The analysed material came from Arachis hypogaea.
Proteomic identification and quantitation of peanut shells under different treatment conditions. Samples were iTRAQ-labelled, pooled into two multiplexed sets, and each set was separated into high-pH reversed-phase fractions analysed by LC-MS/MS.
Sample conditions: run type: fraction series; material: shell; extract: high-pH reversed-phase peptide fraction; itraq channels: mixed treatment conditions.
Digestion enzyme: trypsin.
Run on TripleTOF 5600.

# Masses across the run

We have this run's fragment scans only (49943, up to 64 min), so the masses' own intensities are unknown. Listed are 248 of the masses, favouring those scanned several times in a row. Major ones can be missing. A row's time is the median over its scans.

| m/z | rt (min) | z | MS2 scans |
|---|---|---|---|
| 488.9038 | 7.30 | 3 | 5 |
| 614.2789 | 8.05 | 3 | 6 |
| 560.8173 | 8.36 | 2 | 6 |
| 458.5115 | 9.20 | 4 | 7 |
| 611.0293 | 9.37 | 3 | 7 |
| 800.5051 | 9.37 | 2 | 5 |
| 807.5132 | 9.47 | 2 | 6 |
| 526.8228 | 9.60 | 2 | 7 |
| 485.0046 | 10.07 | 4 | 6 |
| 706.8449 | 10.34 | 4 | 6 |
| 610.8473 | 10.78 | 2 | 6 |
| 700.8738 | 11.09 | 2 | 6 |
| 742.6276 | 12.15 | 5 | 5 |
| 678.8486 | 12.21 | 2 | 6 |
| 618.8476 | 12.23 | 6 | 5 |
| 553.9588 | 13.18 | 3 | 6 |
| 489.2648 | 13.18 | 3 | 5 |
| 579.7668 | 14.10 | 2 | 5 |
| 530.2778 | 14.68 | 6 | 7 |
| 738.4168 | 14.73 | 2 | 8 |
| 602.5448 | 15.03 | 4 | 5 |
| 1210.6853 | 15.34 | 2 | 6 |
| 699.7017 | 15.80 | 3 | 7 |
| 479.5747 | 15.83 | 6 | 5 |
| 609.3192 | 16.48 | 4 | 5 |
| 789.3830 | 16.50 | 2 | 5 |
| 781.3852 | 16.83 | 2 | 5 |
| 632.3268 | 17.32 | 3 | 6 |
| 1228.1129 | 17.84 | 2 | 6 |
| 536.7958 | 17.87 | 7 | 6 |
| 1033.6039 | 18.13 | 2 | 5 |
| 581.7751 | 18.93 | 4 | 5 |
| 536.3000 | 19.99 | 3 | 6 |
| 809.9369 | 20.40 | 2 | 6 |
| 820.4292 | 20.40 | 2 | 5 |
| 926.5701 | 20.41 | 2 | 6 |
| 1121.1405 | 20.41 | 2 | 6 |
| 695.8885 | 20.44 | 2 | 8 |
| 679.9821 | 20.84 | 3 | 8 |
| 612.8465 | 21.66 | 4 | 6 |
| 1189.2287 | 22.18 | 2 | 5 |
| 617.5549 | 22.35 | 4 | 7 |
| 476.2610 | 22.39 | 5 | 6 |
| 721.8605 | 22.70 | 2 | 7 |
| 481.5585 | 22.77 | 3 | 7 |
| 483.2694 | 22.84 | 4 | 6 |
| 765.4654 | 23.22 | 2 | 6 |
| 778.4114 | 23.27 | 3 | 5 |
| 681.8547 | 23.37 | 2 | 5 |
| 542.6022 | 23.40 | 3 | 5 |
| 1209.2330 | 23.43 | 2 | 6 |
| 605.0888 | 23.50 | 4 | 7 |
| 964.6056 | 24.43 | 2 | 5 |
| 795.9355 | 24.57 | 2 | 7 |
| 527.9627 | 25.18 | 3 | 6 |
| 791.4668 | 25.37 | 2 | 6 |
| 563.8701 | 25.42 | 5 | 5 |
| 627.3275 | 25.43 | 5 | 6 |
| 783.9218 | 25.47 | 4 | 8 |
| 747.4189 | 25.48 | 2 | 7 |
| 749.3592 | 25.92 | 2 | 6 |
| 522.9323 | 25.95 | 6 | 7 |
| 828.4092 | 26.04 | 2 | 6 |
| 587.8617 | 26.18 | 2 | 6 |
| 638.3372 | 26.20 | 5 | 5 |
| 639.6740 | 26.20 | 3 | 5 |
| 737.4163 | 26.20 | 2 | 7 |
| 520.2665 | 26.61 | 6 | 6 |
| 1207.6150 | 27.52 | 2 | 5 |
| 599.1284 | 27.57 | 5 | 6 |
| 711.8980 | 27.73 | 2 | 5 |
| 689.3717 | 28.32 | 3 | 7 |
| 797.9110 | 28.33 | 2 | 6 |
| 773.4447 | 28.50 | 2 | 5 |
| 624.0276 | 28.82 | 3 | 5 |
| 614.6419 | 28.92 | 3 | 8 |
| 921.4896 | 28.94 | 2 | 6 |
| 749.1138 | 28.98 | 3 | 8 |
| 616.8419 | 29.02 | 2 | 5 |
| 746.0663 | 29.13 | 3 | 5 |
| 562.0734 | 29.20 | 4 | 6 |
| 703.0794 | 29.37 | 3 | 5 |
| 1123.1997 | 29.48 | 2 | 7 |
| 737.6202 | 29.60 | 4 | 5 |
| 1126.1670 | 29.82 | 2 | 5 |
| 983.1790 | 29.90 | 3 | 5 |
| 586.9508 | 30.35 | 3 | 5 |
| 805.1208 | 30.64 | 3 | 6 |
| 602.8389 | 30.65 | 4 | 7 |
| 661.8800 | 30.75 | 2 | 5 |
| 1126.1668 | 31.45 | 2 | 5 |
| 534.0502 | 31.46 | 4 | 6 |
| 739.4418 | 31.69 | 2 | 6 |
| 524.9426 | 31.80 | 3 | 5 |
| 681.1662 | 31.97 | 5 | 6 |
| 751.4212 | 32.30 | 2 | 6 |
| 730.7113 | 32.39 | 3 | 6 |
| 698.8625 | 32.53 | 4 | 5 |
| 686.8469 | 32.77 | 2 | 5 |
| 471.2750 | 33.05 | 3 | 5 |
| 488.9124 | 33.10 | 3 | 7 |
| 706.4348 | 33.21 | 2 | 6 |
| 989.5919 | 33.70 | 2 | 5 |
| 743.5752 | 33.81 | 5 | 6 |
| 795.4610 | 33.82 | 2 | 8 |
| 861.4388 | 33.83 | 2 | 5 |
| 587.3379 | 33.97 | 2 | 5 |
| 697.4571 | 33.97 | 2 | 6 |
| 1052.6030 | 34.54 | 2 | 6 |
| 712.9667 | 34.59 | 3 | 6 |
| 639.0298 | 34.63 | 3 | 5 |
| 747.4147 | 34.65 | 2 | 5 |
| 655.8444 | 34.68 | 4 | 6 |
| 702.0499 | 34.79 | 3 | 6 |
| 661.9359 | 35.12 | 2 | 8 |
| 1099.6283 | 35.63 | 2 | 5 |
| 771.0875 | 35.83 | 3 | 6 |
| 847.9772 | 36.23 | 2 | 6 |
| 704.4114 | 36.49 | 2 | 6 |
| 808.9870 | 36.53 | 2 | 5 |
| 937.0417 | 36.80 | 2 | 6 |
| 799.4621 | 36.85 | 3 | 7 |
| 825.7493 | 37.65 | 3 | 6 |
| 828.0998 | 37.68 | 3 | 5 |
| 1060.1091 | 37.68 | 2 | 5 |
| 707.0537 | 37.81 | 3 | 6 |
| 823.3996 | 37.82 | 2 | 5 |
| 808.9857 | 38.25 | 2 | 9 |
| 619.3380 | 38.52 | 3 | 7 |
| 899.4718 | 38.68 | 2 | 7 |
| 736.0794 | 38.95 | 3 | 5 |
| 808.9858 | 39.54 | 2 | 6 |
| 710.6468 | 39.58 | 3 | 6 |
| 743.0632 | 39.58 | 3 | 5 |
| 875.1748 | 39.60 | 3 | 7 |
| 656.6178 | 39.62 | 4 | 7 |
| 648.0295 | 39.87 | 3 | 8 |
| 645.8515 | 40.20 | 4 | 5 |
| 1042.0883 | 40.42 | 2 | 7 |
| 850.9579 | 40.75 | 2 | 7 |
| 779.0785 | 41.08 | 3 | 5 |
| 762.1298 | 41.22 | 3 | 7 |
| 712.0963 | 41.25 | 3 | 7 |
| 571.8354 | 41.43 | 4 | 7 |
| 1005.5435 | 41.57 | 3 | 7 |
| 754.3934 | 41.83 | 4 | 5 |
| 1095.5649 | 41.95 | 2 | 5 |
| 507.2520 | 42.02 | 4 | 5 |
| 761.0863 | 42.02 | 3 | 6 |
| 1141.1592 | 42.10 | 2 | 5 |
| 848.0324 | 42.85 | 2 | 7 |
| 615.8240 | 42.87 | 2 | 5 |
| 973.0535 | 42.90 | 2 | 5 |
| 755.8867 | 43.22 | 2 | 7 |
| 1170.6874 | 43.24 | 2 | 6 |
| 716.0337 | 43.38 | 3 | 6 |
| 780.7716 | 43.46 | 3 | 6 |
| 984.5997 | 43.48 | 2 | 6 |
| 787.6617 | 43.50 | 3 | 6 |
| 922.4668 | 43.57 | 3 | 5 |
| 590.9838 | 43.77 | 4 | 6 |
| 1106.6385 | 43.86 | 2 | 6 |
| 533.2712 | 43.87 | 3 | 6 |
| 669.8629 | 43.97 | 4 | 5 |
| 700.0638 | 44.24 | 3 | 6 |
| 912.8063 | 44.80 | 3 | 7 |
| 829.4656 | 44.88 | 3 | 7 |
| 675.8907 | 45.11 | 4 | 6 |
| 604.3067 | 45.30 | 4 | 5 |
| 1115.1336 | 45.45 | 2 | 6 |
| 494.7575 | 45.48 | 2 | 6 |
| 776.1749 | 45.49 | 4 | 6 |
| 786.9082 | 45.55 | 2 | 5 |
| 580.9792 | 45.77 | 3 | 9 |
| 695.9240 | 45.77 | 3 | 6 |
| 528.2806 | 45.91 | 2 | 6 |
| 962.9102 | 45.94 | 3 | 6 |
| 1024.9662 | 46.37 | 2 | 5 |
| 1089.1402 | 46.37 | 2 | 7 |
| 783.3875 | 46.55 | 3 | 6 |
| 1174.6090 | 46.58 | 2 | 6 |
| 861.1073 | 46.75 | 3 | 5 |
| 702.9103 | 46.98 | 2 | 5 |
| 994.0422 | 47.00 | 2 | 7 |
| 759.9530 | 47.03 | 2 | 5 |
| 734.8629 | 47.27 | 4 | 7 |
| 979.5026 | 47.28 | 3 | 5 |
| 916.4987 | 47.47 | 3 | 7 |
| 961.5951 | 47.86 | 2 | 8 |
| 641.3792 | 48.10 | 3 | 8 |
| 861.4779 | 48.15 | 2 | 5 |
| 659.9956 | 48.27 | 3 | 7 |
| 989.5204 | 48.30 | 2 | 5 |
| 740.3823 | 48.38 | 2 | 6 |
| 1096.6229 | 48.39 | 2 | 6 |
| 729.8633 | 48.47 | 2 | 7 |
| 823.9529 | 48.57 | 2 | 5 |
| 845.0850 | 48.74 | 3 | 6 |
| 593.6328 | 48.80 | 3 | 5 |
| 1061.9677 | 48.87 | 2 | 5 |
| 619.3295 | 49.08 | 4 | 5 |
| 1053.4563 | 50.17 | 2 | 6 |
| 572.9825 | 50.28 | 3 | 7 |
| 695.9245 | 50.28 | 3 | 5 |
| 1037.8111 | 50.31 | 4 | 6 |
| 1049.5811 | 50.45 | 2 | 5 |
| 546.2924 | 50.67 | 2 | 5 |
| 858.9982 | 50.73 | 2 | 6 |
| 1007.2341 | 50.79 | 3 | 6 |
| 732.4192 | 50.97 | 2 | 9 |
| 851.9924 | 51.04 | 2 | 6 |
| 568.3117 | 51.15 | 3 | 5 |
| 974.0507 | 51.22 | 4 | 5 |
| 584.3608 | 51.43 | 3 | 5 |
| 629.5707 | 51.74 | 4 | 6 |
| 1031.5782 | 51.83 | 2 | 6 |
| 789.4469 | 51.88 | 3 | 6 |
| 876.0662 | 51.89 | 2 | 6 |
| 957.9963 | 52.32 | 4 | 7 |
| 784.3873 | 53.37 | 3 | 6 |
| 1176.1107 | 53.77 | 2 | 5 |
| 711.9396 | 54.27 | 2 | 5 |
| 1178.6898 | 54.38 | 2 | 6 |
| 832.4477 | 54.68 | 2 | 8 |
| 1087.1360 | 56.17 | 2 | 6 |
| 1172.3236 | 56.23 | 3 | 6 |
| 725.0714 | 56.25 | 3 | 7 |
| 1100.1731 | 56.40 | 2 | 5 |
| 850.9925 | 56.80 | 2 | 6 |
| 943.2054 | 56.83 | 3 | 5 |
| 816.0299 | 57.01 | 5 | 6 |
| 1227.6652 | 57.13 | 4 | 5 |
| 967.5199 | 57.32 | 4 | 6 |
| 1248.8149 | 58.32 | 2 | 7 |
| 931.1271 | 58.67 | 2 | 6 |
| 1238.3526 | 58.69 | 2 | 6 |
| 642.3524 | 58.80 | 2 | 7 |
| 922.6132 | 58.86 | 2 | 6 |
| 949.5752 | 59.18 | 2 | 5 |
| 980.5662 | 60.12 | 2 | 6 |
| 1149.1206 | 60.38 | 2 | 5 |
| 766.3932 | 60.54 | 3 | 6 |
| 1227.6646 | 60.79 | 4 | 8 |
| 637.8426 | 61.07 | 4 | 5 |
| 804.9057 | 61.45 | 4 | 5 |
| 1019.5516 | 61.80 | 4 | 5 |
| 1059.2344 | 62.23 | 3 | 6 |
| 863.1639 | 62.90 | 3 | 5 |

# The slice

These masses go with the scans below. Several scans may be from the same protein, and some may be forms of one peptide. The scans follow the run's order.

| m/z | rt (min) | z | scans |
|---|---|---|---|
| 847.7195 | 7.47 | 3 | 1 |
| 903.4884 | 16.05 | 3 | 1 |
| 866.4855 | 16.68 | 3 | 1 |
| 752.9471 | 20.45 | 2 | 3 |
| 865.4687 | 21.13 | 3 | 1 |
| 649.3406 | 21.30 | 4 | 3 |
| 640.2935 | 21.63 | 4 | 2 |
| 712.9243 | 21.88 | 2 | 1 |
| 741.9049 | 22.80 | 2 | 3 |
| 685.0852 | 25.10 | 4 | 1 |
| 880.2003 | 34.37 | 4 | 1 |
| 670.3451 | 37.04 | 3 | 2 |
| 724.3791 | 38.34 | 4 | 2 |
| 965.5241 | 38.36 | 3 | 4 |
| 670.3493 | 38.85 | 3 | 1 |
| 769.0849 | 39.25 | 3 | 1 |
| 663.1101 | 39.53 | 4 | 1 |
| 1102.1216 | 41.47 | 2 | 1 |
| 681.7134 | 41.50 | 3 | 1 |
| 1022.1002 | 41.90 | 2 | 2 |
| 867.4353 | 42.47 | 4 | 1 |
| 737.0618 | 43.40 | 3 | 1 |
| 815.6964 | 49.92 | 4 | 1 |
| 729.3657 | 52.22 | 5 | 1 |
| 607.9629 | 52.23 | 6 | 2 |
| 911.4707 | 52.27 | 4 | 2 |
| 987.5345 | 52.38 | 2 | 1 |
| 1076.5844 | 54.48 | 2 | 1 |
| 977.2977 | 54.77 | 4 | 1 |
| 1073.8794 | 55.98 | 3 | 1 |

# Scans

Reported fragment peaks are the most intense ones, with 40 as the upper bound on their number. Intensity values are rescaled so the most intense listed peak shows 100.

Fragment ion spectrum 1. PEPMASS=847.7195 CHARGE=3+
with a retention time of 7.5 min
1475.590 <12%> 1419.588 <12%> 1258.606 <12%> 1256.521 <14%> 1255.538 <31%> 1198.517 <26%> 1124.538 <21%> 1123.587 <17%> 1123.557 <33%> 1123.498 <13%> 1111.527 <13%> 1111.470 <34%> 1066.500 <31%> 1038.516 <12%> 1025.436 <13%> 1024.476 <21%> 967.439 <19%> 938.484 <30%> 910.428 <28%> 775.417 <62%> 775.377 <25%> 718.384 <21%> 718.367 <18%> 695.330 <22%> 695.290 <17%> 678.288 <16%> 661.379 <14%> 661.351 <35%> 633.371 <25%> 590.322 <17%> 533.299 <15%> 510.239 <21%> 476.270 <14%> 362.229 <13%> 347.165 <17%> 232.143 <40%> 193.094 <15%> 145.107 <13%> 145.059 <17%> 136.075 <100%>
Fragment ions:
- Imm-Y, 136.075
- y(2), 232.143
- y(3), 347.165
- b(1), 362.229
- b(3), 476.270
- y(4), 510.239
- b(4), 533.299
- b(5), 590.322
- b(6), 661.351
- y(6)-NH3, 678.288
- b(7), 718.384
- y(9), 967.439
- y(11), 1111.470
- b(11), 1123.557
- y(12), 1198.517
- y(13), 1255.538
- y(15), 1475.590
What it could be:
#1 (+304.21)-GGGGGAGGYQGYGSSGGSQNAYDGR 99%
Source protein: Heterogeneous nuclear ribonucleoprotein (Ahy_B09g098217, A0A444XQW6)

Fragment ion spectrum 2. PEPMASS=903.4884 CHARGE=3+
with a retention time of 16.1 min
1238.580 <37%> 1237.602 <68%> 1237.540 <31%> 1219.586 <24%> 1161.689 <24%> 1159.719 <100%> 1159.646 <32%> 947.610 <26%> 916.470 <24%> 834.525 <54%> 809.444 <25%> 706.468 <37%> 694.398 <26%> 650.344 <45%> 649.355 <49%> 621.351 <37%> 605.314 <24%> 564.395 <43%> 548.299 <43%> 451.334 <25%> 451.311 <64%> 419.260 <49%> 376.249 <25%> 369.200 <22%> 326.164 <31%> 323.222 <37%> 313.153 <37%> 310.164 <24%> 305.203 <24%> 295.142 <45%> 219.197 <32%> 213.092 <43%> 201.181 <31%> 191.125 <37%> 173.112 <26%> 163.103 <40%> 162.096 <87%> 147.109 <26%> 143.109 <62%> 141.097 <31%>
Fragment ions:
- b(1), 419.260
- y(1), 451.311
- b(2), 548.299
- y(2), 564.395
- a(3), 621.351
- b(3), 649.355
- y(4), 706.468
- y(6), 834.525
- b(6)-H2O, 916.470
- y(7), 947.610
- y(9), 1159.719
- b(9)-H2O, 1219.586
- b(9), 1237.602
What it could be:
#1 (+304.21)-NETPTSSSEPSQPDIGAAALK(+304.21) 99%
Source protein: BAT2 N-terminal domain-containing protein (Ahy_A01g002109, A0A445EQD9)

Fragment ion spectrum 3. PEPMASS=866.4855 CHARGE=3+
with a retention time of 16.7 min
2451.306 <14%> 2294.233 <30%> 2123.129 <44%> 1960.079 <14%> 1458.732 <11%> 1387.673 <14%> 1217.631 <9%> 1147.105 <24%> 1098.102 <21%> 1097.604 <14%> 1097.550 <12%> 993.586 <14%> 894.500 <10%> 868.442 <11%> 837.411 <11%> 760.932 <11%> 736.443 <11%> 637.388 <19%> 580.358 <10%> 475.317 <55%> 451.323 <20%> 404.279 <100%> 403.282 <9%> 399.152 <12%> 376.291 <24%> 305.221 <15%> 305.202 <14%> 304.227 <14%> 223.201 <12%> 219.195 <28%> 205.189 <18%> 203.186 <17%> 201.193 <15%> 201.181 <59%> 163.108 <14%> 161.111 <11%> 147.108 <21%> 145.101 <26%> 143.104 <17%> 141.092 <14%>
Fragment ions:
- a(1), 376.291
- b(1), 404.279
- y(1), 451.323
- b(2), 475.317
- y(2), 580.358
- y(3), 637.388
- y(4), 736.443
- y(11)^2, 760.932
- y(7), 993.586
- y(17), 2123.129
What it could be:
#1 (+304.21)-VAPTSTSELREESVAVGEK(+304.21) 90%
Source protein: Uncharacterized protein (Ahy_A06g028755, A0A445CRR2)

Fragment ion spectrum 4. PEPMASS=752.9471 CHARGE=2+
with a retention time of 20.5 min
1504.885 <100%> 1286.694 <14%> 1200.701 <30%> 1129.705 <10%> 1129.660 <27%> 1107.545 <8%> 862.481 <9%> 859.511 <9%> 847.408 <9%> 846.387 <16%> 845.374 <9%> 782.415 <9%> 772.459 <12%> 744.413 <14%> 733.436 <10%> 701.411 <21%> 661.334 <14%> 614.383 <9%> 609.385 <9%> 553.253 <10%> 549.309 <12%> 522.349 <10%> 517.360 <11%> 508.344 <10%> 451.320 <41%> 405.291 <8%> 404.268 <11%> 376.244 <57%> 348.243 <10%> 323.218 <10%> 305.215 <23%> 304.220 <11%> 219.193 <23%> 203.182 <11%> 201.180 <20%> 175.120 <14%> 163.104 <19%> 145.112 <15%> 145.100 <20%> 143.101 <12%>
Fragment ions:
- whole tag, 305.215
- b(1), 376.244
- y(1), 451.320
- y(2), 614.383
- y(3), 701.411
- y(4), 772.459
- y(7), 1129.660
What it could be:
#1 (+304.21)-APFIASYK(+304.21) 98%
Source protein: Xyloglucan endotransglucosylase/hydrolase (Ahy_B06g084386, A0A444YRT1)

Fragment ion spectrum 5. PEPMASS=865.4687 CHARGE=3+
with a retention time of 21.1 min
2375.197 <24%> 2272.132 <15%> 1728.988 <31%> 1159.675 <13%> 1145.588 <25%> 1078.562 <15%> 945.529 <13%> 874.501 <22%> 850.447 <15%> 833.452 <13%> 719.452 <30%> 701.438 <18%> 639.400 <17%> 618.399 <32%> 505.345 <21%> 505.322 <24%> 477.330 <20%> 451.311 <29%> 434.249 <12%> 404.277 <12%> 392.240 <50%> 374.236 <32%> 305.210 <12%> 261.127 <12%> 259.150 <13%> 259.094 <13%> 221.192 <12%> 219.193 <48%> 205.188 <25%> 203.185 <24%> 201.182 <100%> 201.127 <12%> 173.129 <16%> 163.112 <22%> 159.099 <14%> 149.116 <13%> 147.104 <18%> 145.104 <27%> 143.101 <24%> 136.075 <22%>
Fragment ions:
- Imm-Y, 136.075
- whole tag, 305.210
- b(1), 392.240
- y(1), 451.311
- a(2), 477.330
- b(2), 505.322
- b(4)-H2O, 701.438
- b(4), 719.452
What it could be:
#1 (+304.21)-SIITVETEEEREPYYK(+304.21) 90%
Source protein: glutathione transferase (Ahy_B03g062659, A0A444ZV31)

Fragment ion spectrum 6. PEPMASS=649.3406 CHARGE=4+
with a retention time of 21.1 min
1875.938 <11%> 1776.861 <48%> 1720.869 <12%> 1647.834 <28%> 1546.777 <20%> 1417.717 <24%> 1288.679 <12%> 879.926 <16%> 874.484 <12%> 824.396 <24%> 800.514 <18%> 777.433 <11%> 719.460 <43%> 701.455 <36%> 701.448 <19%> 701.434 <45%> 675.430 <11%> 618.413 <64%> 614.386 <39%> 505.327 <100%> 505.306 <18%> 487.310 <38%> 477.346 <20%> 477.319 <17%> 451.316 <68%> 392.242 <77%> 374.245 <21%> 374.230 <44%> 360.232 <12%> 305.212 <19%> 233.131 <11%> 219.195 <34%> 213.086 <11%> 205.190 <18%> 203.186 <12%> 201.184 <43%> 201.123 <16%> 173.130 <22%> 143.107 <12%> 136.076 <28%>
Same neutral mass as scan 5, at another charge and at about the same time. The peaks in common include that scan's b(1), b(2), b(4) and y(1).
Fragment ions:
- Imm-Y, 136.076
- internal TV, 201.123
- whole tag, 305.212
- b(1), 392.242
- y(1), 451.316
- b(2)-H2O, 487.310
- b(2), 505.327
- y(2), 614.386
- b(3), 618.413
- b(4)-H2O, 701.448
- b(4), 719.460
- y(3), 777.433
- b(5)-H2O, 800.514
- y(10)^2, 824.396
- y(4), 874.484
- y(11)-H2O^2, 879.926
- y(7), 1288.679
- y(8), 1417.717
- y(9), 1546.777
- y(10), 1647.834
- b(12), 1720.869
- y(11), 1776.861
- y(12), 1875.938
What it could be:
#1 (+304.21)-SIITVETEEEREPYYK(+304.21) 99%
Source protein: glutathione transferase (Ahy_B03g062659, A0A444ZV31)

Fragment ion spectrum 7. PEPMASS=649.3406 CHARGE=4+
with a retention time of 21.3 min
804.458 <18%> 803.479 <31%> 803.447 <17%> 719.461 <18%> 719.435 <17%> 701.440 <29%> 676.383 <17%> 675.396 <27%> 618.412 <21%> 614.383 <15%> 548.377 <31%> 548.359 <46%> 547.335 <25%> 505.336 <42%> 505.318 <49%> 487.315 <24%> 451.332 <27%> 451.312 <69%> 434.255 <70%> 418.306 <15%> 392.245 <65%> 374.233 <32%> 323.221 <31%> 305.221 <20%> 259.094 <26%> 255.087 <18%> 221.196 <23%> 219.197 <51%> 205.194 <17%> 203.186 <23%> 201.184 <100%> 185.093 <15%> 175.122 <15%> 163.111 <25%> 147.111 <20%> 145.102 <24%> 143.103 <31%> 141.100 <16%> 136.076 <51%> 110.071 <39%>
The same precursor as scan 6 and at about the same time. Shared peaks include scan 6's b(1), b(3), b(4) and y(2).
Fragment ions:
- Imm-Y, 136.076
- b(1), 392.245
- b(2)-H2O, 487.315
- y(2), 614.383
- b(3), 618.412
- b(4), 719.461
What it could be:
#1 (+304.21)-SIITVETEEEREPYYK(+304.21) 90%
Source protein: glutathione transferase (Ahy_B03g062659, A0A444ZV31)

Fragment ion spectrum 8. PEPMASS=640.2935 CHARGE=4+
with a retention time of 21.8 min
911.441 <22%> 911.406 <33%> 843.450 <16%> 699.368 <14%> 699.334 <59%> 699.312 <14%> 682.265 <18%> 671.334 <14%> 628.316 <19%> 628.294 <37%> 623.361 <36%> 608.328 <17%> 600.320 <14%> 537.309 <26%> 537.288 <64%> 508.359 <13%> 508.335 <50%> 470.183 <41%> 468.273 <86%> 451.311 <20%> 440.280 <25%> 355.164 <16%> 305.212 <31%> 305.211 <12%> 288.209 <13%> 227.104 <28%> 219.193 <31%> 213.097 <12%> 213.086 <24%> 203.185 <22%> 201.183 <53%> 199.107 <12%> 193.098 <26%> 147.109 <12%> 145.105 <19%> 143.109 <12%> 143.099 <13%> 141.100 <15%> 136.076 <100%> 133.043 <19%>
Fragment ions:
- Imm-C(cam), 133.043
- Imm-Y, 136.076
- internal PD, 213.086
- whole tag, 305.211
- a(1), 440.280
- y(1), 451.311
- b(1), 468.273
- internal DPEQ, 470.183
- y(2), 508.335
- a(2), 600.320
- y(3), 623.361
- b(2), 628.316
- a(3), 671.334
- internal PDPEQD, 682.265
- b(3), 699.334
- y(5), 843.450
- b(5), 911.406
What it could be:
#1 (+304.21)-YC(+57.02)APDPEQDFSTGYDGK(+304.21) 99%
Source protein: EGF-like domain-containing protein (Ahy_A09g042227, A0A445BF67)

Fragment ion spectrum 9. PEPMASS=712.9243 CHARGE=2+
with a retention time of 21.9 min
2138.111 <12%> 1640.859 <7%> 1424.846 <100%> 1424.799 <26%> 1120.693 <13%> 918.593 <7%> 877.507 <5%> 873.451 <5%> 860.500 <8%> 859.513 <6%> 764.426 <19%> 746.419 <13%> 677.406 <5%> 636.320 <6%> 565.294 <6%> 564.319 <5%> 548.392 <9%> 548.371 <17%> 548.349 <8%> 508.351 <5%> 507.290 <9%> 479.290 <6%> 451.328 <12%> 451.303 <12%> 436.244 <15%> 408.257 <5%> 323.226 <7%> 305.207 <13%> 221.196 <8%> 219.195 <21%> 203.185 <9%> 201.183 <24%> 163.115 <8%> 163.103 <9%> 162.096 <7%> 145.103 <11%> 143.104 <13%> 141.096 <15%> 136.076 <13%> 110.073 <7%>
Fragment ions:
- a(1), 408.257
- a(2), 479.290
- b(2), 507.290
- y(2), 548.371
- b(3), 564.319
- b(4), 677.406
- b(5)-H2O, 746.419
- b(5), 764.426
- b(6)-H2O, 859.513
- b(6), 877.507
- y(6), 918.593
What it could be:
#1 (+304.21)-MAGLSIPK(+304.21) 99%
Source protein: Lysine--tRNA ligase (Ahy_A01g001534, A0A445ENV4)

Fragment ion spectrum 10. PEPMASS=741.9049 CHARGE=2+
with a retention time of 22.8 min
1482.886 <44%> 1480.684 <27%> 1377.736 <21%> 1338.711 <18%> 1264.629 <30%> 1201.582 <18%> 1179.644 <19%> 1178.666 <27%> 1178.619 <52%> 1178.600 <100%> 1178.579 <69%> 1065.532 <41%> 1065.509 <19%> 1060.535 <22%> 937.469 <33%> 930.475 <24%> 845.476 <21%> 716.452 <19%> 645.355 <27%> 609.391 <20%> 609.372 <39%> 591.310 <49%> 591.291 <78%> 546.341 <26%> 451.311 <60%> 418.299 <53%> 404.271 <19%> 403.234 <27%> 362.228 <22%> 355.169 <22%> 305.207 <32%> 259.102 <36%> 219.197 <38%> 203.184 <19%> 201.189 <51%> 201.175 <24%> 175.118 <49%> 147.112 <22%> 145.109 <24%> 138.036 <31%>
Fragment ions:
- y(1), 175.118
- y(3), 403.234
- b(1), 418.299
- y(5), 645.355
- y(7), 937.469
- y(8), 1065.532
- b(7), 1179.644
What it could be:
#1 (+304.21)-LQYELEVER 99%
Source protein: SLH domain-containing protein (Ahy_B05g073956, A0A444YXI4)

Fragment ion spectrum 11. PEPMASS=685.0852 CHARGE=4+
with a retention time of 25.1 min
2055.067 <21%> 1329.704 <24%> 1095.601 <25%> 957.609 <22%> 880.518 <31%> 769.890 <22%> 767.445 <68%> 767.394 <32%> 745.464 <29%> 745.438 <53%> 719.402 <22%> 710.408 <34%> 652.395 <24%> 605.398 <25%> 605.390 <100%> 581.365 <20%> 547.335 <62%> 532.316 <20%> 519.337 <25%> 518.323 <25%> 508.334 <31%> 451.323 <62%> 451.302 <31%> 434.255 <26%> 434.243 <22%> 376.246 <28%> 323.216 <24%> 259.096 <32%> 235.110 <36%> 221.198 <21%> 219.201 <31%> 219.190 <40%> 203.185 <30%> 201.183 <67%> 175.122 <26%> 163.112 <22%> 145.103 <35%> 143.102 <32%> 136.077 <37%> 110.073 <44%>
Fragment ions:
- Imm-Y, 136.077
- b(1), 434.255
- y(1), 451.323
- y(2), 508.334
- a(2), 519.337
- b(2), 547.335
- y(3), 605.390
- b(3), 710.408
- b(5), 880.518
What it could be:
#1 (+304.21)-ELYGIGSGSTAADFDDNDPGK(+304.21) 90%
Source protein: RING-type E3 ubiquitin transferase (Ahy_A01g000836, A0A445EL92)

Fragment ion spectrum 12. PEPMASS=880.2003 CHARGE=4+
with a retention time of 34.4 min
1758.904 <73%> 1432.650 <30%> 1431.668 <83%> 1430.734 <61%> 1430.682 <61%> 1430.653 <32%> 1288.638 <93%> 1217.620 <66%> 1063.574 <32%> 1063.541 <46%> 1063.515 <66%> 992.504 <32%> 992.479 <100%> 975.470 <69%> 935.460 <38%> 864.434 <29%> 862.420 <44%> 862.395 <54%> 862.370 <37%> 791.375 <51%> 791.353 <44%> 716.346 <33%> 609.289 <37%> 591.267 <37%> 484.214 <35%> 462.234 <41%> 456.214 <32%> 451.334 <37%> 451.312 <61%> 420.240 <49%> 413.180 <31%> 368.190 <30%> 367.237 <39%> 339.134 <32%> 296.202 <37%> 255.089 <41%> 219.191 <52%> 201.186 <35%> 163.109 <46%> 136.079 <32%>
Fragment ions:
- y(4), 462.234
- y(5), 591.267
- y(7), 791.353
- y(8), 862.395
- b(5), 864.434
- b(6), 935.460
- y(9), 975.470
- b(7), 992.479
- b(8), 1063.515
- b(11)-H2O, 1288.638
- y(14), 1430.682
What it could be:
#1 (+304.21)-VEDSEAGAATAAASSPVVAVPDGSVLAAEESEAR 90%
Source protein: ABC1 atypical kinase-like domain-containing protein (Ahy_B10g106113, A0A444X9V4)

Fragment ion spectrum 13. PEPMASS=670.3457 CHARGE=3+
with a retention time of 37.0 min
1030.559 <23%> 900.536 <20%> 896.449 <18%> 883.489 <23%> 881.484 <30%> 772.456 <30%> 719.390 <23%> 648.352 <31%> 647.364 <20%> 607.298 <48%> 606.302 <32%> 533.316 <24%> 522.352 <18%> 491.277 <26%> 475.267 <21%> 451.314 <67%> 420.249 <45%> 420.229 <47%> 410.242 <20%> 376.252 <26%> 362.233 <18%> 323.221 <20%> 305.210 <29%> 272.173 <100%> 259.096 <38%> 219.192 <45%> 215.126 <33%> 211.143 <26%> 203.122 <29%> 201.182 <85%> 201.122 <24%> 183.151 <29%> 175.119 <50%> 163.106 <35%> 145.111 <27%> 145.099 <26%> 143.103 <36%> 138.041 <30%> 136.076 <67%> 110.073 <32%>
Fragment ions:
- y(1), 175.119
- b(3), 648.352
- b(4), 719.390
- y(6), 772.456
- y(7)-NH3, 883.489
What it could be:
#1 (+304.21)-DIN(+0.98)ANFEQELLIER 75%
Source protein: SLH domain-containing protein (Ahy_B05g073956, A0A444YXI4), if the peptide is right

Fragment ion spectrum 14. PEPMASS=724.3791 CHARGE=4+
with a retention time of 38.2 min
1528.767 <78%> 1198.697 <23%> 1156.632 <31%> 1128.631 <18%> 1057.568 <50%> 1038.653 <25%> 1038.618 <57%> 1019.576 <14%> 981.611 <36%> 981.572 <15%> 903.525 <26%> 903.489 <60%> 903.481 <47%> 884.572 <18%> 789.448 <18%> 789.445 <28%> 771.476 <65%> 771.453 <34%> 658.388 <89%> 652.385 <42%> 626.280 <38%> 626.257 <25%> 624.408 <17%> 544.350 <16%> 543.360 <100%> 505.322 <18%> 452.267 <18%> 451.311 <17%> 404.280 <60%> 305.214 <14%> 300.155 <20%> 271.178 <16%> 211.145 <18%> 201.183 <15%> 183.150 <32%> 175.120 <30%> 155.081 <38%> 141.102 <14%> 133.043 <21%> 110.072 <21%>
Fragment ions:
- Imm-H, 110.072
- Imm-C(cam), 133.043
- internal PG, 155.081
- y(1), 175.120
- internal PL-CO, 183.150
- internal PL, 211.145
- y(2)-NH3, 271.178
- internal LDA, 300.155
- whole tag, 305.214
- b(1), 404.280
- b(2), 505.322
- y(5), 543.360
- a(3), 624.408
- internal PGVQED, 626.280
- b(3), 652.385
- y(6), 658.388
- b(4)-H2O, 771.453
- y(7), 771.476
- b(4), 789.448
- y(8), 884.572
- b(5), 903.489
- y(9), 981.611
- y(10), 1038.618
- b(7), 1057.568
- b(8), 1156.632
- b(11), 1528.767
What it could be:
#1 (+304.21)-VTFHNPGVQEDPAC(+57.02)GPLLDAIAIR 99%
Source protein: DUF642 domain-containing protein (Ahy_B08g091074, A0A444Y1E4)

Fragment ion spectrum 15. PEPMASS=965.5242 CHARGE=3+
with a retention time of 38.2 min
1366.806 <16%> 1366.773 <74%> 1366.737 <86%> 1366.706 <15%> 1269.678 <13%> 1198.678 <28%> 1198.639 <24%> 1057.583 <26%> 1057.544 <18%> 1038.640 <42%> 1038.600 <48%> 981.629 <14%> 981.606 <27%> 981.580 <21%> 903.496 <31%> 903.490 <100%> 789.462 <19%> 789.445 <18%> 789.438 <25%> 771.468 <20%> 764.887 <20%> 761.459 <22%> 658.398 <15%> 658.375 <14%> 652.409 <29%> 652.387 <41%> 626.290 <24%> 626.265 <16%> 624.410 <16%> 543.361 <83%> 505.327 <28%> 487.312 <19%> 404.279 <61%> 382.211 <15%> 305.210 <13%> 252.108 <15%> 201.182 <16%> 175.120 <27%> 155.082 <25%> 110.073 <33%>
The same neutral mass as scan 14, at another charge and at about the same time. The peaks in common include that scan's b(5), b(7), y(1), y(5), y(6), y(7), y(9) and y(10).
Fragment ions:
- Imm-H, 110.073
- internal PG, 155.082
- y(1), 175.120
- internal HN, 252.108
- whole tag, 305.210
- internal PGVQ, 382.211
- b(1), 404.279
- b(2)-H2O, 487.312
- b(2), 505.327
- y(5), 543.361
- a(3), 624.410
- b(3), 652.387
- y(6), 658.398
- a(4), 761.459
- b(11)^2, 764.887
- y(7), 771.468
- b(4), 789.462
- b(5), 903.496
- y(9), 981.606
- y(10), 1038.640
- b(7), 1057.583
- y(11), 1198.678
- y(12), 1269.678
- y(13), 1366.737
What it could be:
#1 (+304.21)-VTFHNPGVQEDPAC(+57.02)GPLLDAIAIR 99%
Source protein: DUF642 domain-containing protein (Ahy_B08g091074, A0A444Y1E4)

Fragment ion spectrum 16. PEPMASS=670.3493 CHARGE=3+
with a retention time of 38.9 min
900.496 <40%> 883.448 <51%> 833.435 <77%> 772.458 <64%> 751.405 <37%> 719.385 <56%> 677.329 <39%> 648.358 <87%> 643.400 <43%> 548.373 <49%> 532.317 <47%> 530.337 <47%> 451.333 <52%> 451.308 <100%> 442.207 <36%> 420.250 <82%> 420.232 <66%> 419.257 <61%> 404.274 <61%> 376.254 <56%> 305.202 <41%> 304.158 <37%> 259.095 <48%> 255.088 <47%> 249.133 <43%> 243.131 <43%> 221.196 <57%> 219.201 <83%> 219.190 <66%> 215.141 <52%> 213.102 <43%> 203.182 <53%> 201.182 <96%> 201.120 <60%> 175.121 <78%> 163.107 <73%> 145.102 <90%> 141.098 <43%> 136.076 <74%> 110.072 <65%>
Fragment ions:
- y(1), 175.121
- y(2), 304.158
- b(1), 420.232
- y(4), 530.337
- b(3), 648.358
- b(4), 719.385
- y(6), 772.458
- b(5), 833.435
What it could be:
#1 (+304.21)-DIN(+0.98)ANFEQELLIER 95%
Source protein: SLH domain-containing protein (Ahy_B05g073956, A0A444YXI4)

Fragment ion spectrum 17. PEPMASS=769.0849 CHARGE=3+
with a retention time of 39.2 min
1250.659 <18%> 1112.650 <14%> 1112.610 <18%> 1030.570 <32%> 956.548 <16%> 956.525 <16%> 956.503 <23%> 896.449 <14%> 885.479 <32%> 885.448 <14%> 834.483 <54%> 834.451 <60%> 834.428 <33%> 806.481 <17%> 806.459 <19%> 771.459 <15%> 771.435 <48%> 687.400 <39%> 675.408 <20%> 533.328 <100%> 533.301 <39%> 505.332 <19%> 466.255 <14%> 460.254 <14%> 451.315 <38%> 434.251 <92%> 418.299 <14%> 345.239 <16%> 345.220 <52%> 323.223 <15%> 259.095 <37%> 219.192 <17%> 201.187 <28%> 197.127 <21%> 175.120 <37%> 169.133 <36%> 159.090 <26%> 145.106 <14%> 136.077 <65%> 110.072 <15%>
Fragment ions:
- Imm-Y, 136.077
- internal VP-CO, 169.133
- y(1), 175.120
- internal VP, 197.127
- y(3), 345.220
- b(1), 434.251
- y(4), 460.254
- a(2), 505.332
- b(2), 533.328
- b(4), 687.400
- y(7), 771.435
- b(5), 834.451
- y(8), 885.479
- y(9), 956.525
- b(7), 1030.570
- y(11), 1112.610
- b(9), 1250.659
What it could be:
#1 (+304.21)-EVPGFPVYGVANPTIDGIR 99%
Source protein: Paladin (Ahy_B06g080845, A0A444YJC2)

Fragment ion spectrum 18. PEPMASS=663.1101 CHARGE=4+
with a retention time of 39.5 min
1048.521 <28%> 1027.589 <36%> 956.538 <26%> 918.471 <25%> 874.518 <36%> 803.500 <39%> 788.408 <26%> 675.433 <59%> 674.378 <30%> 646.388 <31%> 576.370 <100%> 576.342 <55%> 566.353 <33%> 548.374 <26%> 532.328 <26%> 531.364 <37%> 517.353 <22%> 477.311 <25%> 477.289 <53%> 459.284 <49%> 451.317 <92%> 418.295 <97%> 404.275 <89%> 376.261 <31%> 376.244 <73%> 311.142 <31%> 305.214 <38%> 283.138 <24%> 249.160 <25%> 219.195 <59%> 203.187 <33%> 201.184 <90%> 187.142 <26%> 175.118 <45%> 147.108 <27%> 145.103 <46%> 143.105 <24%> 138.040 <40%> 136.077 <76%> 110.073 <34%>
Fragment ions:
- Imm-Y, 136.077
- whole tag, 305.214
- b(1), 376.244
- y(1), 451.317
- b(2)-H2O, 459.284
- b(2), 477.289
- a(3), 548.374
- y(2), 566.353
- b(3), 576.370
- b(4), 675.433
- b(5), 803.500
- b(6), 874.518
What it could be:
#1 (+304.21)-ATVVQASTIFYDTPATLDK(+304.21) 90%
Source protein: 3-cyanoalanine hydratase (Ahy_B03g066445, A0A445A437)

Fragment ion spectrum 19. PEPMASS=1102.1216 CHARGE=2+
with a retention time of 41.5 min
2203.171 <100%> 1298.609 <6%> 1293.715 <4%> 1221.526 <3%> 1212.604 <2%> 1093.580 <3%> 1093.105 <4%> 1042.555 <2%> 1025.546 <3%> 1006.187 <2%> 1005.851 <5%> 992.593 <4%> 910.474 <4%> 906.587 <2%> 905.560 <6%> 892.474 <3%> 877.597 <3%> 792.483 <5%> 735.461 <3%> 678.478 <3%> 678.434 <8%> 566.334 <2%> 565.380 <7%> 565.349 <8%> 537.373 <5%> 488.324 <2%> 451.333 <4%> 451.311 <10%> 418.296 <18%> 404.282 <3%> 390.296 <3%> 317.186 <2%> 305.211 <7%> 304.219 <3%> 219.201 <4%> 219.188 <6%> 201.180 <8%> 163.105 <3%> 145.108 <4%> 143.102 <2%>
Fragment ions:
- whole tag, 305.211
- a(1), 390.296
- b(1), 418.296
- y(1), 451.311
- a(2), 537.373
- b(2), 565.349
- y(2), 566.334
- b(3), 678.434
- b(4), 735.461
- b(5), 792.483
- y(5)-H2O, 892.474
- b(6), 905.560
- y(5), 910.474
- b(7), 992.593
- prec-H2O^2, 1093.105
- prec-NH3^2, 1093.580
- b(9), 1293.715
- y(8), 1298.609
- prec, 2203.171
What it could be:
#1 (+304.21)-LFIGGISWDTNEDK(+304.21) 99%
Source protein: Heterogeneous nuclear ribonucleoprotein (Ahy_B09g098217, A0A444XQW6)

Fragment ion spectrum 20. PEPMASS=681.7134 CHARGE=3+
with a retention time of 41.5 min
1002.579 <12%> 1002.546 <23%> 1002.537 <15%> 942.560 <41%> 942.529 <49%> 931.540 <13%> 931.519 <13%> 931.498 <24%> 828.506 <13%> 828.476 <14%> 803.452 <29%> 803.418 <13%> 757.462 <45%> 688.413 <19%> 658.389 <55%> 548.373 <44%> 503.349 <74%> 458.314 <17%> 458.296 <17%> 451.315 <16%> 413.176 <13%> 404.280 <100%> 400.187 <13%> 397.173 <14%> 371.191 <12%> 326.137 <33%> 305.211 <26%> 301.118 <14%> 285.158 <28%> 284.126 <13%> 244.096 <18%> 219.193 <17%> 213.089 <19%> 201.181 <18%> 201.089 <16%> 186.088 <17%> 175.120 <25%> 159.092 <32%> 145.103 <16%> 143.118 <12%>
Fragment ions:
- y(1), 175.120
- internal GQ, 186.088
- internal AE, 201.089
- internal VGQ, 285.158
- whole tag, 305.211
- internal AVAE, 371.191
- b(1), 404.280
- y(4), 458.314
- b(2), 503.349
- y(6), 658.389
- y(7), 757.462
- b(5), 803.452
- y(8), 828.506
- b(6), 931.519
- y(9), 942.529
- b(7), 1002.546
What it could be:
#1 (+304.21)-VVGQDQAVNAVAEAVLR 99%
Source protein: Chaperone protein ClpB1 (Ahy_A01g000191, A0A445EJN5)

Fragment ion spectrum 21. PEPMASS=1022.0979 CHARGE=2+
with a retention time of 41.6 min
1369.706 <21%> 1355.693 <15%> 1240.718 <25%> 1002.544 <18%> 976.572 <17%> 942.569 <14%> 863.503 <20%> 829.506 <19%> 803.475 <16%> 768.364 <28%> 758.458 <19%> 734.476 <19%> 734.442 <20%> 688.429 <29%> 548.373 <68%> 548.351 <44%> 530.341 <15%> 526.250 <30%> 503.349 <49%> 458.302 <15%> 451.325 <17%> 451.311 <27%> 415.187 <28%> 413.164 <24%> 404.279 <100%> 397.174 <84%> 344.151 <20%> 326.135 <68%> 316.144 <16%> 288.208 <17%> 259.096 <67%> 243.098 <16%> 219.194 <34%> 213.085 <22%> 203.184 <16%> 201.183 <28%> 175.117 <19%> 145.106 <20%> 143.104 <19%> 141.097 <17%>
Same neutral mass as scan 20, in a different charge state and at about the same time. Shared peaks include scan 20's b(1), b(2), b(7), y(1) and y(4).
Fragment ions:
- y(1), 175.117
- y(2), 288.208
- b(1), 404.279
- y(4), 458.302
- b(2), 503.349
- b(4), 688.429
- b(7), 1002.544
- y(12), 1240.718
What it could be:
#1 (+304.21)-VVGQDQAVNAVAEAVLR 99%
Source protein: Chaperone protein ClpB1 (Ahy_A01g000191, A0A445EJN5)

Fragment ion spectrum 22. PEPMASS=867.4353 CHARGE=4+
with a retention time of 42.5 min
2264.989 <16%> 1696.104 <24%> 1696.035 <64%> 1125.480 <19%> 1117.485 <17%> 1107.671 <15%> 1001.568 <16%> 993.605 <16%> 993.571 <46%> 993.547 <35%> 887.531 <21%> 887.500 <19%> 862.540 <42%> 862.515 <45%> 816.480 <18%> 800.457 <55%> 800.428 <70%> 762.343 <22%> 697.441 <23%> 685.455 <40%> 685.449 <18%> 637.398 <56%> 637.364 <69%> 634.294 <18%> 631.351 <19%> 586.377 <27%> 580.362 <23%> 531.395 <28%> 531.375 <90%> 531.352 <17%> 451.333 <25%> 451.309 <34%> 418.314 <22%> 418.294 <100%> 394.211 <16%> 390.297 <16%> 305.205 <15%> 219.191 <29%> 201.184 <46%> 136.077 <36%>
Fragment ions:
- Imm-Y, 136.077
- a(1), 390.297
- b(1), 418.294
- b(2), 531.375
- y(2), 580.362
- y(4), 800.457
- b(5), 862.540
- b(6), 993.571
What it could be:
#1 (+304.21)-IIPSFMIQGGDFTHGNGM(+15.99)GGESIYGEK(+304.21) 60%
Source protein: Peptidyl-prolyl cis-trans isomerase (Ahy_A01g004413, A0A445EW07), if the peptide is right

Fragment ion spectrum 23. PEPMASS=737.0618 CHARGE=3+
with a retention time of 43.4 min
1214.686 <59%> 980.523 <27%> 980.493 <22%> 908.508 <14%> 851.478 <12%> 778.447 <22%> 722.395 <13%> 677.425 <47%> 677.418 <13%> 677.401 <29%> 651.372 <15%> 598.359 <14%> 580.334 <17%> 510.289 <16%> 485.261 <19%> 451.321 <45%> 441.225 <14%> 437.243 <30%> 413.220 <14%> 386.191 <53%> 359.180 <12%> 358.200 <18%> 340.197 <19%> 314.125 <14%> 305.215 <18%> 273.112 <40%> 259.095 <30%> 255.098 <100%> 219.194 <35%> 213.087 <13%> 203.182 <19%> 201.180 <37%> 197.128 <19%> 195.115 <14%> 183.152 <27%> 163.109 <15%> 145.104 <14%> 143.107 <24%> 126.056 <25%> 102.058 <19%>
Fragment ions: no assignments
What it could be: no peptide assigned

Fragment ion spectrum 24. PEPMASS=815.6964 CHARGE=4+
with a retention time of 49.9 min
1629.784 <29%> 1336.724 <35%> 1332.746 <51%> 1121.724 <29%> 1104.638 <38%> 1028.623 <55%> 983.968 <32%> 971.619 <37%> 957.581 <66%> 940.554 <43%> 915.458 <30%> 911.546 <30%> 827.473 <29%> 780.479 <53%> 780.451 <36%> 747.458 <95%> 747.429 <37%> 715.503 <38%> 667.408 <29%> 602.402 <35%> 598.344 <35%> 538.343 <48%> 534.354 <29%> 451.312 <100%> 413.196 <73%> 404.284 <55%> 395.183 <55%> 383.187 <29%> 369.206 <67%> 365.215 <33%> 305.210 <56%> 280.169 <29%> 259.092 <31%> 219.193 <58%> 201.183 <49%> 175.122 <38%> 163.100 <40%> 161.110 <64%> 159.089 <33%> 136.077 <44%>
Fragment ions:
- Imm-Y, 136.077
- whole tag, 305.210
- y(1), 451.312
- y(2), 538.343
- b(4), 747.458
- y(4), 780.479
- b(6), 957.581
- b(9), 1332.746
- y(10), 1336.724
What it could be:
#1 (+304.21)-TLLDPLFNNVTYVEPGESSVIESK(+304.21) 90%
Source protein: Metallo-beta-lactamase domain-containing protein (Ahy_B05g076472, A0A444Z3C0)

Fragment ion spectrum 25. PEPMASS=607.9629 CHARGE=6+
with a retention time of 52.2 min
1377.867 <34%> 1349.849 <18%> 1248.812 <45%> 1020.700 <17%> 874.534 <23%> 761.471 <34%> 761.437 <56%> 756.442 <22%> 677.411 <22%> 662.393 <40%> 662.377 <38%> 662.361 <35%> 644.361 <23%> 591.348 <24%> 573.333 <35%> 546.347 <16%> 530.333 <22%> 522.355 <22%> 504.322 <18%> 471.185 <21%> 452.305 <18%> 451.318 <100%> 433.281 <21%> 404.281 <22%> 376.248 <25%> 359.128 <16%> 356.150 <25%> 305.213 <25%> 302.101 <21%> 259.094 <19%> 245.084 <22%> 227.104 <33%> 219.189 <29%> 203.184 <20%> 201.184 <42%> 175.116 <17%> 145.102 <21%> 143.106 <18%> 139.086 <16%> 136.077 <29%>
Fragment ions:
- internal ADD, 302.101
- whole tag, 305.213
- b(1), 376.248
- y(1), 451.318
- y(2), 522.355
- b(4)-H2O, 573.333
- b(4), 591.348
- b(5)-H2O, 644.361
- b(5), 662.377
- b(6), 761.437
- b(7), 874.534
What it could be:
#1 (+304.21)-AGASAVLVADDIDENLITMDTPEEDGSSAK(+304.21) 60%
Source protein: EGF-like domain-containing protein (Ahy_A09g042227, A0A445BF67), if the peptide is right

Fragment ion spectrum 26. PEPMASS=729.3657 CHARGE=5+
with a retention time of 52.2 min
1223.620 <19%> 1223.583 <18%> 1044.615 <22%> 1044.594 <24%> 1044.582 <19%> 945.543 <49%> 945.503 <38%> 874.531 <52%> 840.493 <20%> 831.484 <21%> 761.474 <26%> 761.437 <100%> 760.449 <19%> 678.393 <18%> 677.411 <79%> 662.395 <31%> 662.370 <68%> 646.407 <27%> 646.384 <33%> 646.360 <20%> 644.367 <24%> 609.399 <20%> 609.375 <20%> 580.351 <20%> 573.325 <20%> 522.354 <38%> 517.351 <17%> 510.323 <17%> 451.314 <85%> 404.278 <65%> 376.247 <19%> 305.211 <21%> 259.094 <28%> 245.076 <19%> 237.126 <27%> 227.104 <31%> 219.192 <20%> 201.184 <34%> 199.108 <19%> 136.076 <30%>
Fragment ions:
- whole tag, 305.211
- b(1), 376.247
- y(1), 451.314
- y(2), 522.354
- b(4)-H2O, 573.325
- y(3), 609.399
- b(5)-H2O, 644.367
- b(5), 662.370
- y(4)-H2O, 678.393
- b(6), 761.437
- b(7), 874.531
- b(9), 1044.615
- y(9), 1223.620
What it could be:
#1 (+304.21)-AGASAVLVADDIDENLITMDTPEEDGSSAK(+304.21) 90%
Source protein: EGF-like domain-containing protein (Ahy_A09g042227, A0A445BF67)

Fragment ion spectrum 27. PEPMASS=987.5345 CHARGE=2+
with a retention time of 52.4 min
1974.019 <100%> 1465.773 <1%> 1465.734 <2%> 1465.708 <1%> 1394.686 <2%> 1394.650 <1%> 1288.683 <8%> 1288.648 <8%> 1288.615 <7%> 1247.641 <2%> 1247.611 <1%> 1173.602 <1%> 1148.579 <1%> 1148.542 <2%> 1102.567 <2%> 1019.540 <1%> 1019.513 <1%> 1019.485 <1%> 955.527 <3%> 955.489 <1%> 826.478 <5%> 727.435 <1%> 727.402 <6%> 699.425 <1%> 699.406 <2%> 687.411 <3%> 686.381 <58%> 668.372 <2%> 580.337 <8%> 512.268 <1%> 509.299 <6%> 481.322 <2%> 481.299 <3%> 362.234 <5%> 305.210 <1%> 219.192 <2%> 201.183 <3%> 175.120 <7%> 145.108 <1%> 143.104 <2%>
Fragment ions:
- y(1), 175.120
- whole tag, 305.210
- b(1), 362.234
- a(2), 481.299
- b(2), 509.299
- internal PSVLD, 512.268
- b(3), 580.337
- y(6)-H2O, 668.372
- y(6), 686.381
- a(4), 699.406
- b(4), 727.402
- b(5), 826.478
- b(6), 955.527
- y(9), 1019.513
- b(7), 1102.567
- y(10), 1148.542
- b(8), 1173.602
- y(11), 1247.641
- b(9), 1288.648
- y(12), 1394.686
- y(13), 1465.734
- prec, 1974.019
What it could be:
#1 (+304.21)-GFAFVEFADPSVLDR 99%
Source protein: Heterogeneous nuclear ribonucleoprotein (Ahy_B09g098217, A0A444XQW6)

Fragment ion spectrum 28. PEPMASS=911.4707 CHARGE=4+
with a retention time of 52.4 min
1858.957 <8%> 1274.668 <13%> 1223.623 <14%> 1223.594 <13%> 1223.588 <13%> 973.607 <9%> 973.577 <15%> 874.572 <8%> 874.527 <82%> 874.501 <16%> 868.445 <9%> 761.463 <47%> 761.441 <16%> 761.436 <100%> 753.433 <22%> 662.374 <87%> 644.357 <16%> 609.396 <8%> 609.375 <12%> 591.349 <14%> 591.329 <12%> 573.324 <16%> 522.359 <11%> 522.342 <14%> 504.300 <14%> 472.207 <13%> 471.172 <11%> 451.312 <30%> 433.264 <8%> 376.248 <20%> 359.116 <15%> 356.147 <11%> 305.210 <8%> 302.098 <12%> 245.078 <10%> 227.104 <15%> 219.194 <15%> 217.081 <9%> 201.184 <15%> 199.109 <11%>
The same neutral mass as scan 26, in a different charge state and at about the same time. The peaks in common include that scan's b(1), b(5), b(6), b(7), y(1), y(2), y(3) and y(9).
Fragment ions:
- internal DT, 217.081
- internal ADD, 302.098
- whole tag, 305.210
- internal DEN, 359.116
- b(1), 376.248
- b(2), 433.264
- y(1), 451.312
- internal PEED, 471.172
- b(3), 504.300
- y(2), 522.359
- b(4)-H2O, 573.324
- b(4), 591.349
- y(3), 609.396
- b(5)-H2O, 644.357
- b(5), 662.374
- y(5), 753.433
- b(6), 761.441
- y(6), 868.445
- b(7), 874.527
- b(8), 973.607
- y(9), 1223.594
- b(11), 1274.668
- b(16), 1858.957
What it could be:
#1 (+304.21)-AGASAVLVADDIDENLITMDTPEEDGSSAK(+304.21) 99%
Source protein: EGF-like domain-containing protein (Ahy_A09g042227, A0A445BF67)

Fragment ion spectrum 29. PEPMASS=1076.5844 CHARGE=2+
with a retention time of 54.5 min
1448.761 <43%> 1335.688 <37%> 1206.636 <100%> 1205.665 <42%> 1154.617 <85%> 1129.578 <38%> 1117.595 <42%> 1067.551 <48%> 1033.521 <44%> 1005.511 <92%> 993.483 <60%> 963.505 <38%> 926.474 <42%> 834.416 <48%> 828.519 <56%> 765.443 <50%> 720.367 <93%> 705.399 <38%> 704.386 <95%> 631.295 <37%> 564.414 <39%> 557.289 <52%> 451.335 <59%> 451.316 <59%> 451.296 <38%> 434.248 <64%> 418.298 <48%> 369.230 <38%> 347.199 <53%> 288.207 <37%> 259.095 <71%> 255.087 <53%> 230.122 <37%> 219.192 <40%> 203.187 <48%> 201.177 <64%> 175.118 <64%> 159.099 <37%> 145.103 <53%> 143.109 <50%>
Fragment ions:
- y(1), 175.118
- y(2), 288.207
- b(1), 434.248
- b(5), 834.416
- y(8), 1005.511
- prec-H2O^2, 1067.551
What it could be:
#1 (+304.21)-EVGDEISIPAFWESIR 90%
Source protein: Uncharacterized protein (Ahy_B03g063019, A0A444ZVZ3)

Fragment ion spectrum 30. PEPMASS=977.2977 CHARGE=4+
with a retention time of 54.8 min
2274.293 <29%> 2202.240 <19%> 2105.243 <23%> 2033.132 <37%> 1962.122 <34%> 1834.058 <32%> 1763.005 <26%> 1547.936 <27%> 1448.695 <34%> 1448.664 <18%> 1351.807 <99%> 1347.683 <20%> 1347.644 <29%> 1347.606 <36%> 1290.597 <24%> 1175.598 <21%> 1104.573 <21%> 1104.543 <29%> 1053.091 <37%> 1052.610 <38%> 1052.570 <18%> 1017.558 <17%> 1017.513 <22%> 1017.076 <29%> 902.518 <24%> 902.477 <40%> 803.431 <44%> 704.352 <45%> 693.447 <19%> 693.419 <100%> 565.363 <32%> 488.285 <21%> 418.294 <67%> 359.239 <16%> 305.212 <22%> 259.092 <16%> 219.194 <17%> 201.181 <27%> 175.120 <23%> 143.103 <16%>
Fragment ions:
- y(1), 175.120
- internal EE, 259.092
- whole tag, 305.212
- y(3), 359.239
- b(1), 418.294
- y(4), 488.285
- b(2), 565.363
- b(3), 693.419
- y(6), 704.352
- y(7), 803.431
- y(8), 902.477
- b(13)^2, 1017.076
- y(9), 1017.513
- b(14)^2, 1052.610
- y(10), 1104.543
- y(11), 1175.598
- y(12), 1290.597
- y(13), 1347.644
- b(6), 1351.807
- y(14), 1448.695
- b(8), 1547.936
- b(10), 1763.005
- b(11), 1834.058
- b(12), 1962.122
- b(13), 2033.132
- b(16), 2274.293
What it could be:
#1 (+304.21)-LFQPEK(+304.21)PVTNAQAAVALATGDASDVVSEELAR 99%
Source protein: SLH domain-containing protein (Ahy_B05g073956, A0A444YXI4)

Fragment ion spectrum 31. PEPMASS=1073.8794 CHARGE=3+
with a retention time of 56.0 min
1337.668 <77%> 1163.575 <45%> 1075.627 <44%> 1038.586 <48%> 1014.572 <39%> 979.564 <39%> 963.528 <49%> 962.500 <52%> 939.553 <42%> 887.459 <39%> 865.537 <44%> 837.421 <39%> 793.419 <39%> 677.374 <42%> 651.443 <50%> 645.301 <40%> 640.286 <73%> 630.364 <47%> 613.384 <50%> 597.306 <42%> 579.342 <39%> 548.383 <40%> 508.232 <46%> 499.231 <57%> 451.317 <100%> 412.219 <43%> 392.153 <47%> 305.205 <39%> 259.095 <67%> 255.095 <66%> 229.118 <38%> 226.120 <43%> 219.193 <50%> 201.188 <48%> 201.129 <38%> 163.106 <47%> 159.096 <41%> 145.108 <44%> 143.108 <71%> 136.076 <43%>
Fragment ions: no assignments
What it could be: no reliable match

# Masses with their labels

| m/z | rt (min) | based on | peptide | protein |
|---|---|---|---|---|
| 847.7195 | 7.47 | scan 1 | (+304.21)-GGGGGAGGYQGYGSSGGSQNAYDGR | Heterogeneous nuclear ribonucleoprotein (A0A444XQW6) |
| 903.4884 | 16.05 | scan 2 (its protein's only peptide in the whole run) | (+304.21)-NETPTSSSEPSQPDIGAAALK(+304.21) | BAT2 N-terminal domain-containing protein (A0A445EQD9) (rests on one peptide) |
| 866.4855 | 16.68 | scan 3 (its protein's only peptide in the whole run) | (+304.21)-VAPTSTSELREESVAVGEK(+304.21) | Uncharacterized protein (A0A445CRR2) (rests on one peptide) |
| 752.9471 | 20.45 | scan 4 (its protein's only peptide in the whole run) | (+304.21)-APFIASYK(+304.21) | Xyloglucan endotransglucosylase/hydrolase (A0A444YRT1) (rests on one peptide) |
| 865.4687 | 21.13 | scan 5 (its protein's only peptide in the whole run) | (+304.21)-SIITVETEEEREPYYK(+304.21) | glutathione transferase (A0A444ZV31) (rests on one peptide) |
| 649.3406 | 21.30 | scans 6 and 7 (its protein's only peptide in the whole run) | (+304.21)-SIITVETEEEREPYYK(+304.21) | glutathione transferase (A0A444ZV31) (rests on one peptide) |
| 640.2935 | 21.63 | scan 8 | (+304.21)-YC(+57.02)APDPEQDFSTGYDGK(+304.21) | EGF-like domain-containing protein (A0A445BF67) |
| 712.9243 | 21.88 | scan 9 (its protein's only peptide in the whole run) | (+304.21)-MAGLSIPK(+304.21) | Lysine--tRNA ligase (A0A445ENV4) (rests on one peptide) |
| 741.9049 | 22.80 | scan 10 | (+304.21)-LQYELEVER | SLH domain-containing protein (A0A444YXI4) |
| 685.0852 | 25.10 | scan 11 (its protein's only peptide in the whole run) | (+304.21)-ELYGIGSGSTAADFDDNDPGK(+304.21) | RING-type E3 ubiquitin transferase (A0A445EL92) (rests on one peptide) |
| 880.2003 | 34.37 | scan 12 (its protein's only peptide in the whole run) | (+304.21)-VEDSEAGAATAAASSPVVAVPDGSVLAAEESEAR | ABC1 atypical kinase-like domain-containing protein (A0A444X9V4) (rests on one peptide) |
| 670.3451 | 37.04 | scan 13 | (+304.21)-DIN(+0.98)ANFEQELLIER (uncertain) | SLH domain-containing protein (A0A444YXI4), if the peptide is right |
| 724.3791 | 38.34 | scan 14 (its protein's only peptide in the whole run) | (+304.21)-VTFHNPGVQEDPAC(+57.02)GPLLDAIAIR | DUF642 domain-containing protein (A0A444Y1E4) (rests on one peptide) |
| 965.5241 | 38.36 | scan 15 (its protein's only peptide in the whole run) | (+304.21)-VTFHNPGVQEDPAC(+57.02)GPLLDAIAIR | DUF642 domain-containing protein (A0A444Y1E4) (rests on one peptide) |
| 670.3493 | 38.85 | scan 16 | (+304.21)-DIN(+0.98)ANFEQELLIER | SLH domain-containing protein (A0A444YXI4) |
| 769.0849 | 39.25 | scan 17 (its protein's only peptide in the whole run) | (+304.21)-EVPGFPVYGVANPTIDGIR | Paladin (A0A444YJC2) (rests on one peptide) |
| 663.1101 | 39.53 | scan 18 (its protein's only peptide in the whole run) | (+304.21)-ATVVQASTIFYDTPATLDK(+304.21) | 3-cyanoalanine hydratase (A0A445A437) (rests on one peptide) |
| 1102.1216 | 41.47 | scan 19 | (+304.21)-LFIGGISWDTNEDK(+304.21) | Heterogeneous nuclear ribonucleoprotein (A0A444XQW6) |
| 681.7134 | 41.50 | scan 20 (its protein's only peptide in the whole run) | (+304.21)-VVGQDQAVNAVAEAVLR | Chaperone protein ClpB1 (A0A445EJN5) (rests on one peptide) |
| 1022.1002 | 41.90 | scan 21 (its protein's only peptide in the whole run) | (+304.21)-VVGQDQAVNAVAEAVLR | Chaperone protein ClpB1 (A0A445EJN5) (rests on one peptide) |
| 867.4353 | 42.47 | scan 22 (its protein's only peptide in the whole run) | (+304.21)-IIPSFMIQGGDFTHGNGM(+15.99)GGESIYGEK(+304.21) (uncertain) | Peptidyl-prolyl cis-trans isomerase (A0A445EW07), if the peptide is right (rests on one peptide) |
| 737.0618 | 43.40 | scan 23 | unknown | - |
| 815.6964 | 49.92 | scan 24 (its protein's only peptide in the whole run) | (+304.21)-TLLDPLFNNVTYVEPGESSVIESK(+304.21) | Metallo-beta-lactamase domain-containing protein (A0A444Z3C0) (rests on one peptide) |
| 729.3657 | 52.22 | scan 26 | (+304.21)-AGASAVLVADDIDENLITMDTPEEDGSSAK(+304.21) | EGF-like domain-containing protein (A0A445BF67) |
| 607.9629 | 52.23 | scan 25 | (+304.21)-AGASAVLVADDIDENLITMDTPEEDGSSAK(+304.21) (uncertain) | EGF-like domain-containing protein (A0A445BF67), if the peptide is right |
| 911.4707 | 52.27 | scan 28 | (+304.21)-AGASAVLVADDIDENLITMDTPEEDGSSAK(+304.21) | EGF-like domain-containing protein (A0A445BF67) |
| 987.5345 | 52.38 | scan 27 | (+304.21)-GFAFVEFADPSVLDR | Heterogeneous nuclear ribonucleoprotein (A0A444XQW6) |
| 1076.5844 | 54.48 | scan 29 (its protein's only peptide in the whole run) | (+304.21)-EVGDEISIPAFWESIR | Uncharacterized protein (A0A444ZVZ3) (rests on one peptide) |
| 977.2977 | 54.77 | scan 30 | (+304.21)-LFQPEK(+304.21)PVTNAQAAVALATGDASDVVSEELAR | SLH domain-containing protein (A0A444YXI4) |
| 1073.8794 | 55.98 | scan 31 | unknown | - |

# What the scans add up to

- Scans 1, 19 and 27: 3 peptides of Heterogeneous nuclear ribonucleoprotein (Ahy_B09g098217, A0A444XQW6). These scans cover residues 8-21, 48-62 and 201-225 of its 470 residues.
- Scans 8, 26 and 28: 2 peptides of EGF-like domain-containing protein (Ahy_A09g042227, A0A445BF67). These scans cover residues 117-146 and 263-279 of its 652 residues. Scan 25 may belong here too.
- Scans 10, 16 and 30: 3 peptides of SLH domain-containing protein (Ahy_B05g073956, A0A444YXI4). These scans cover residues 613-644, 668-681 and 771-779 of its 950 residues. Scan 13 may belong here too.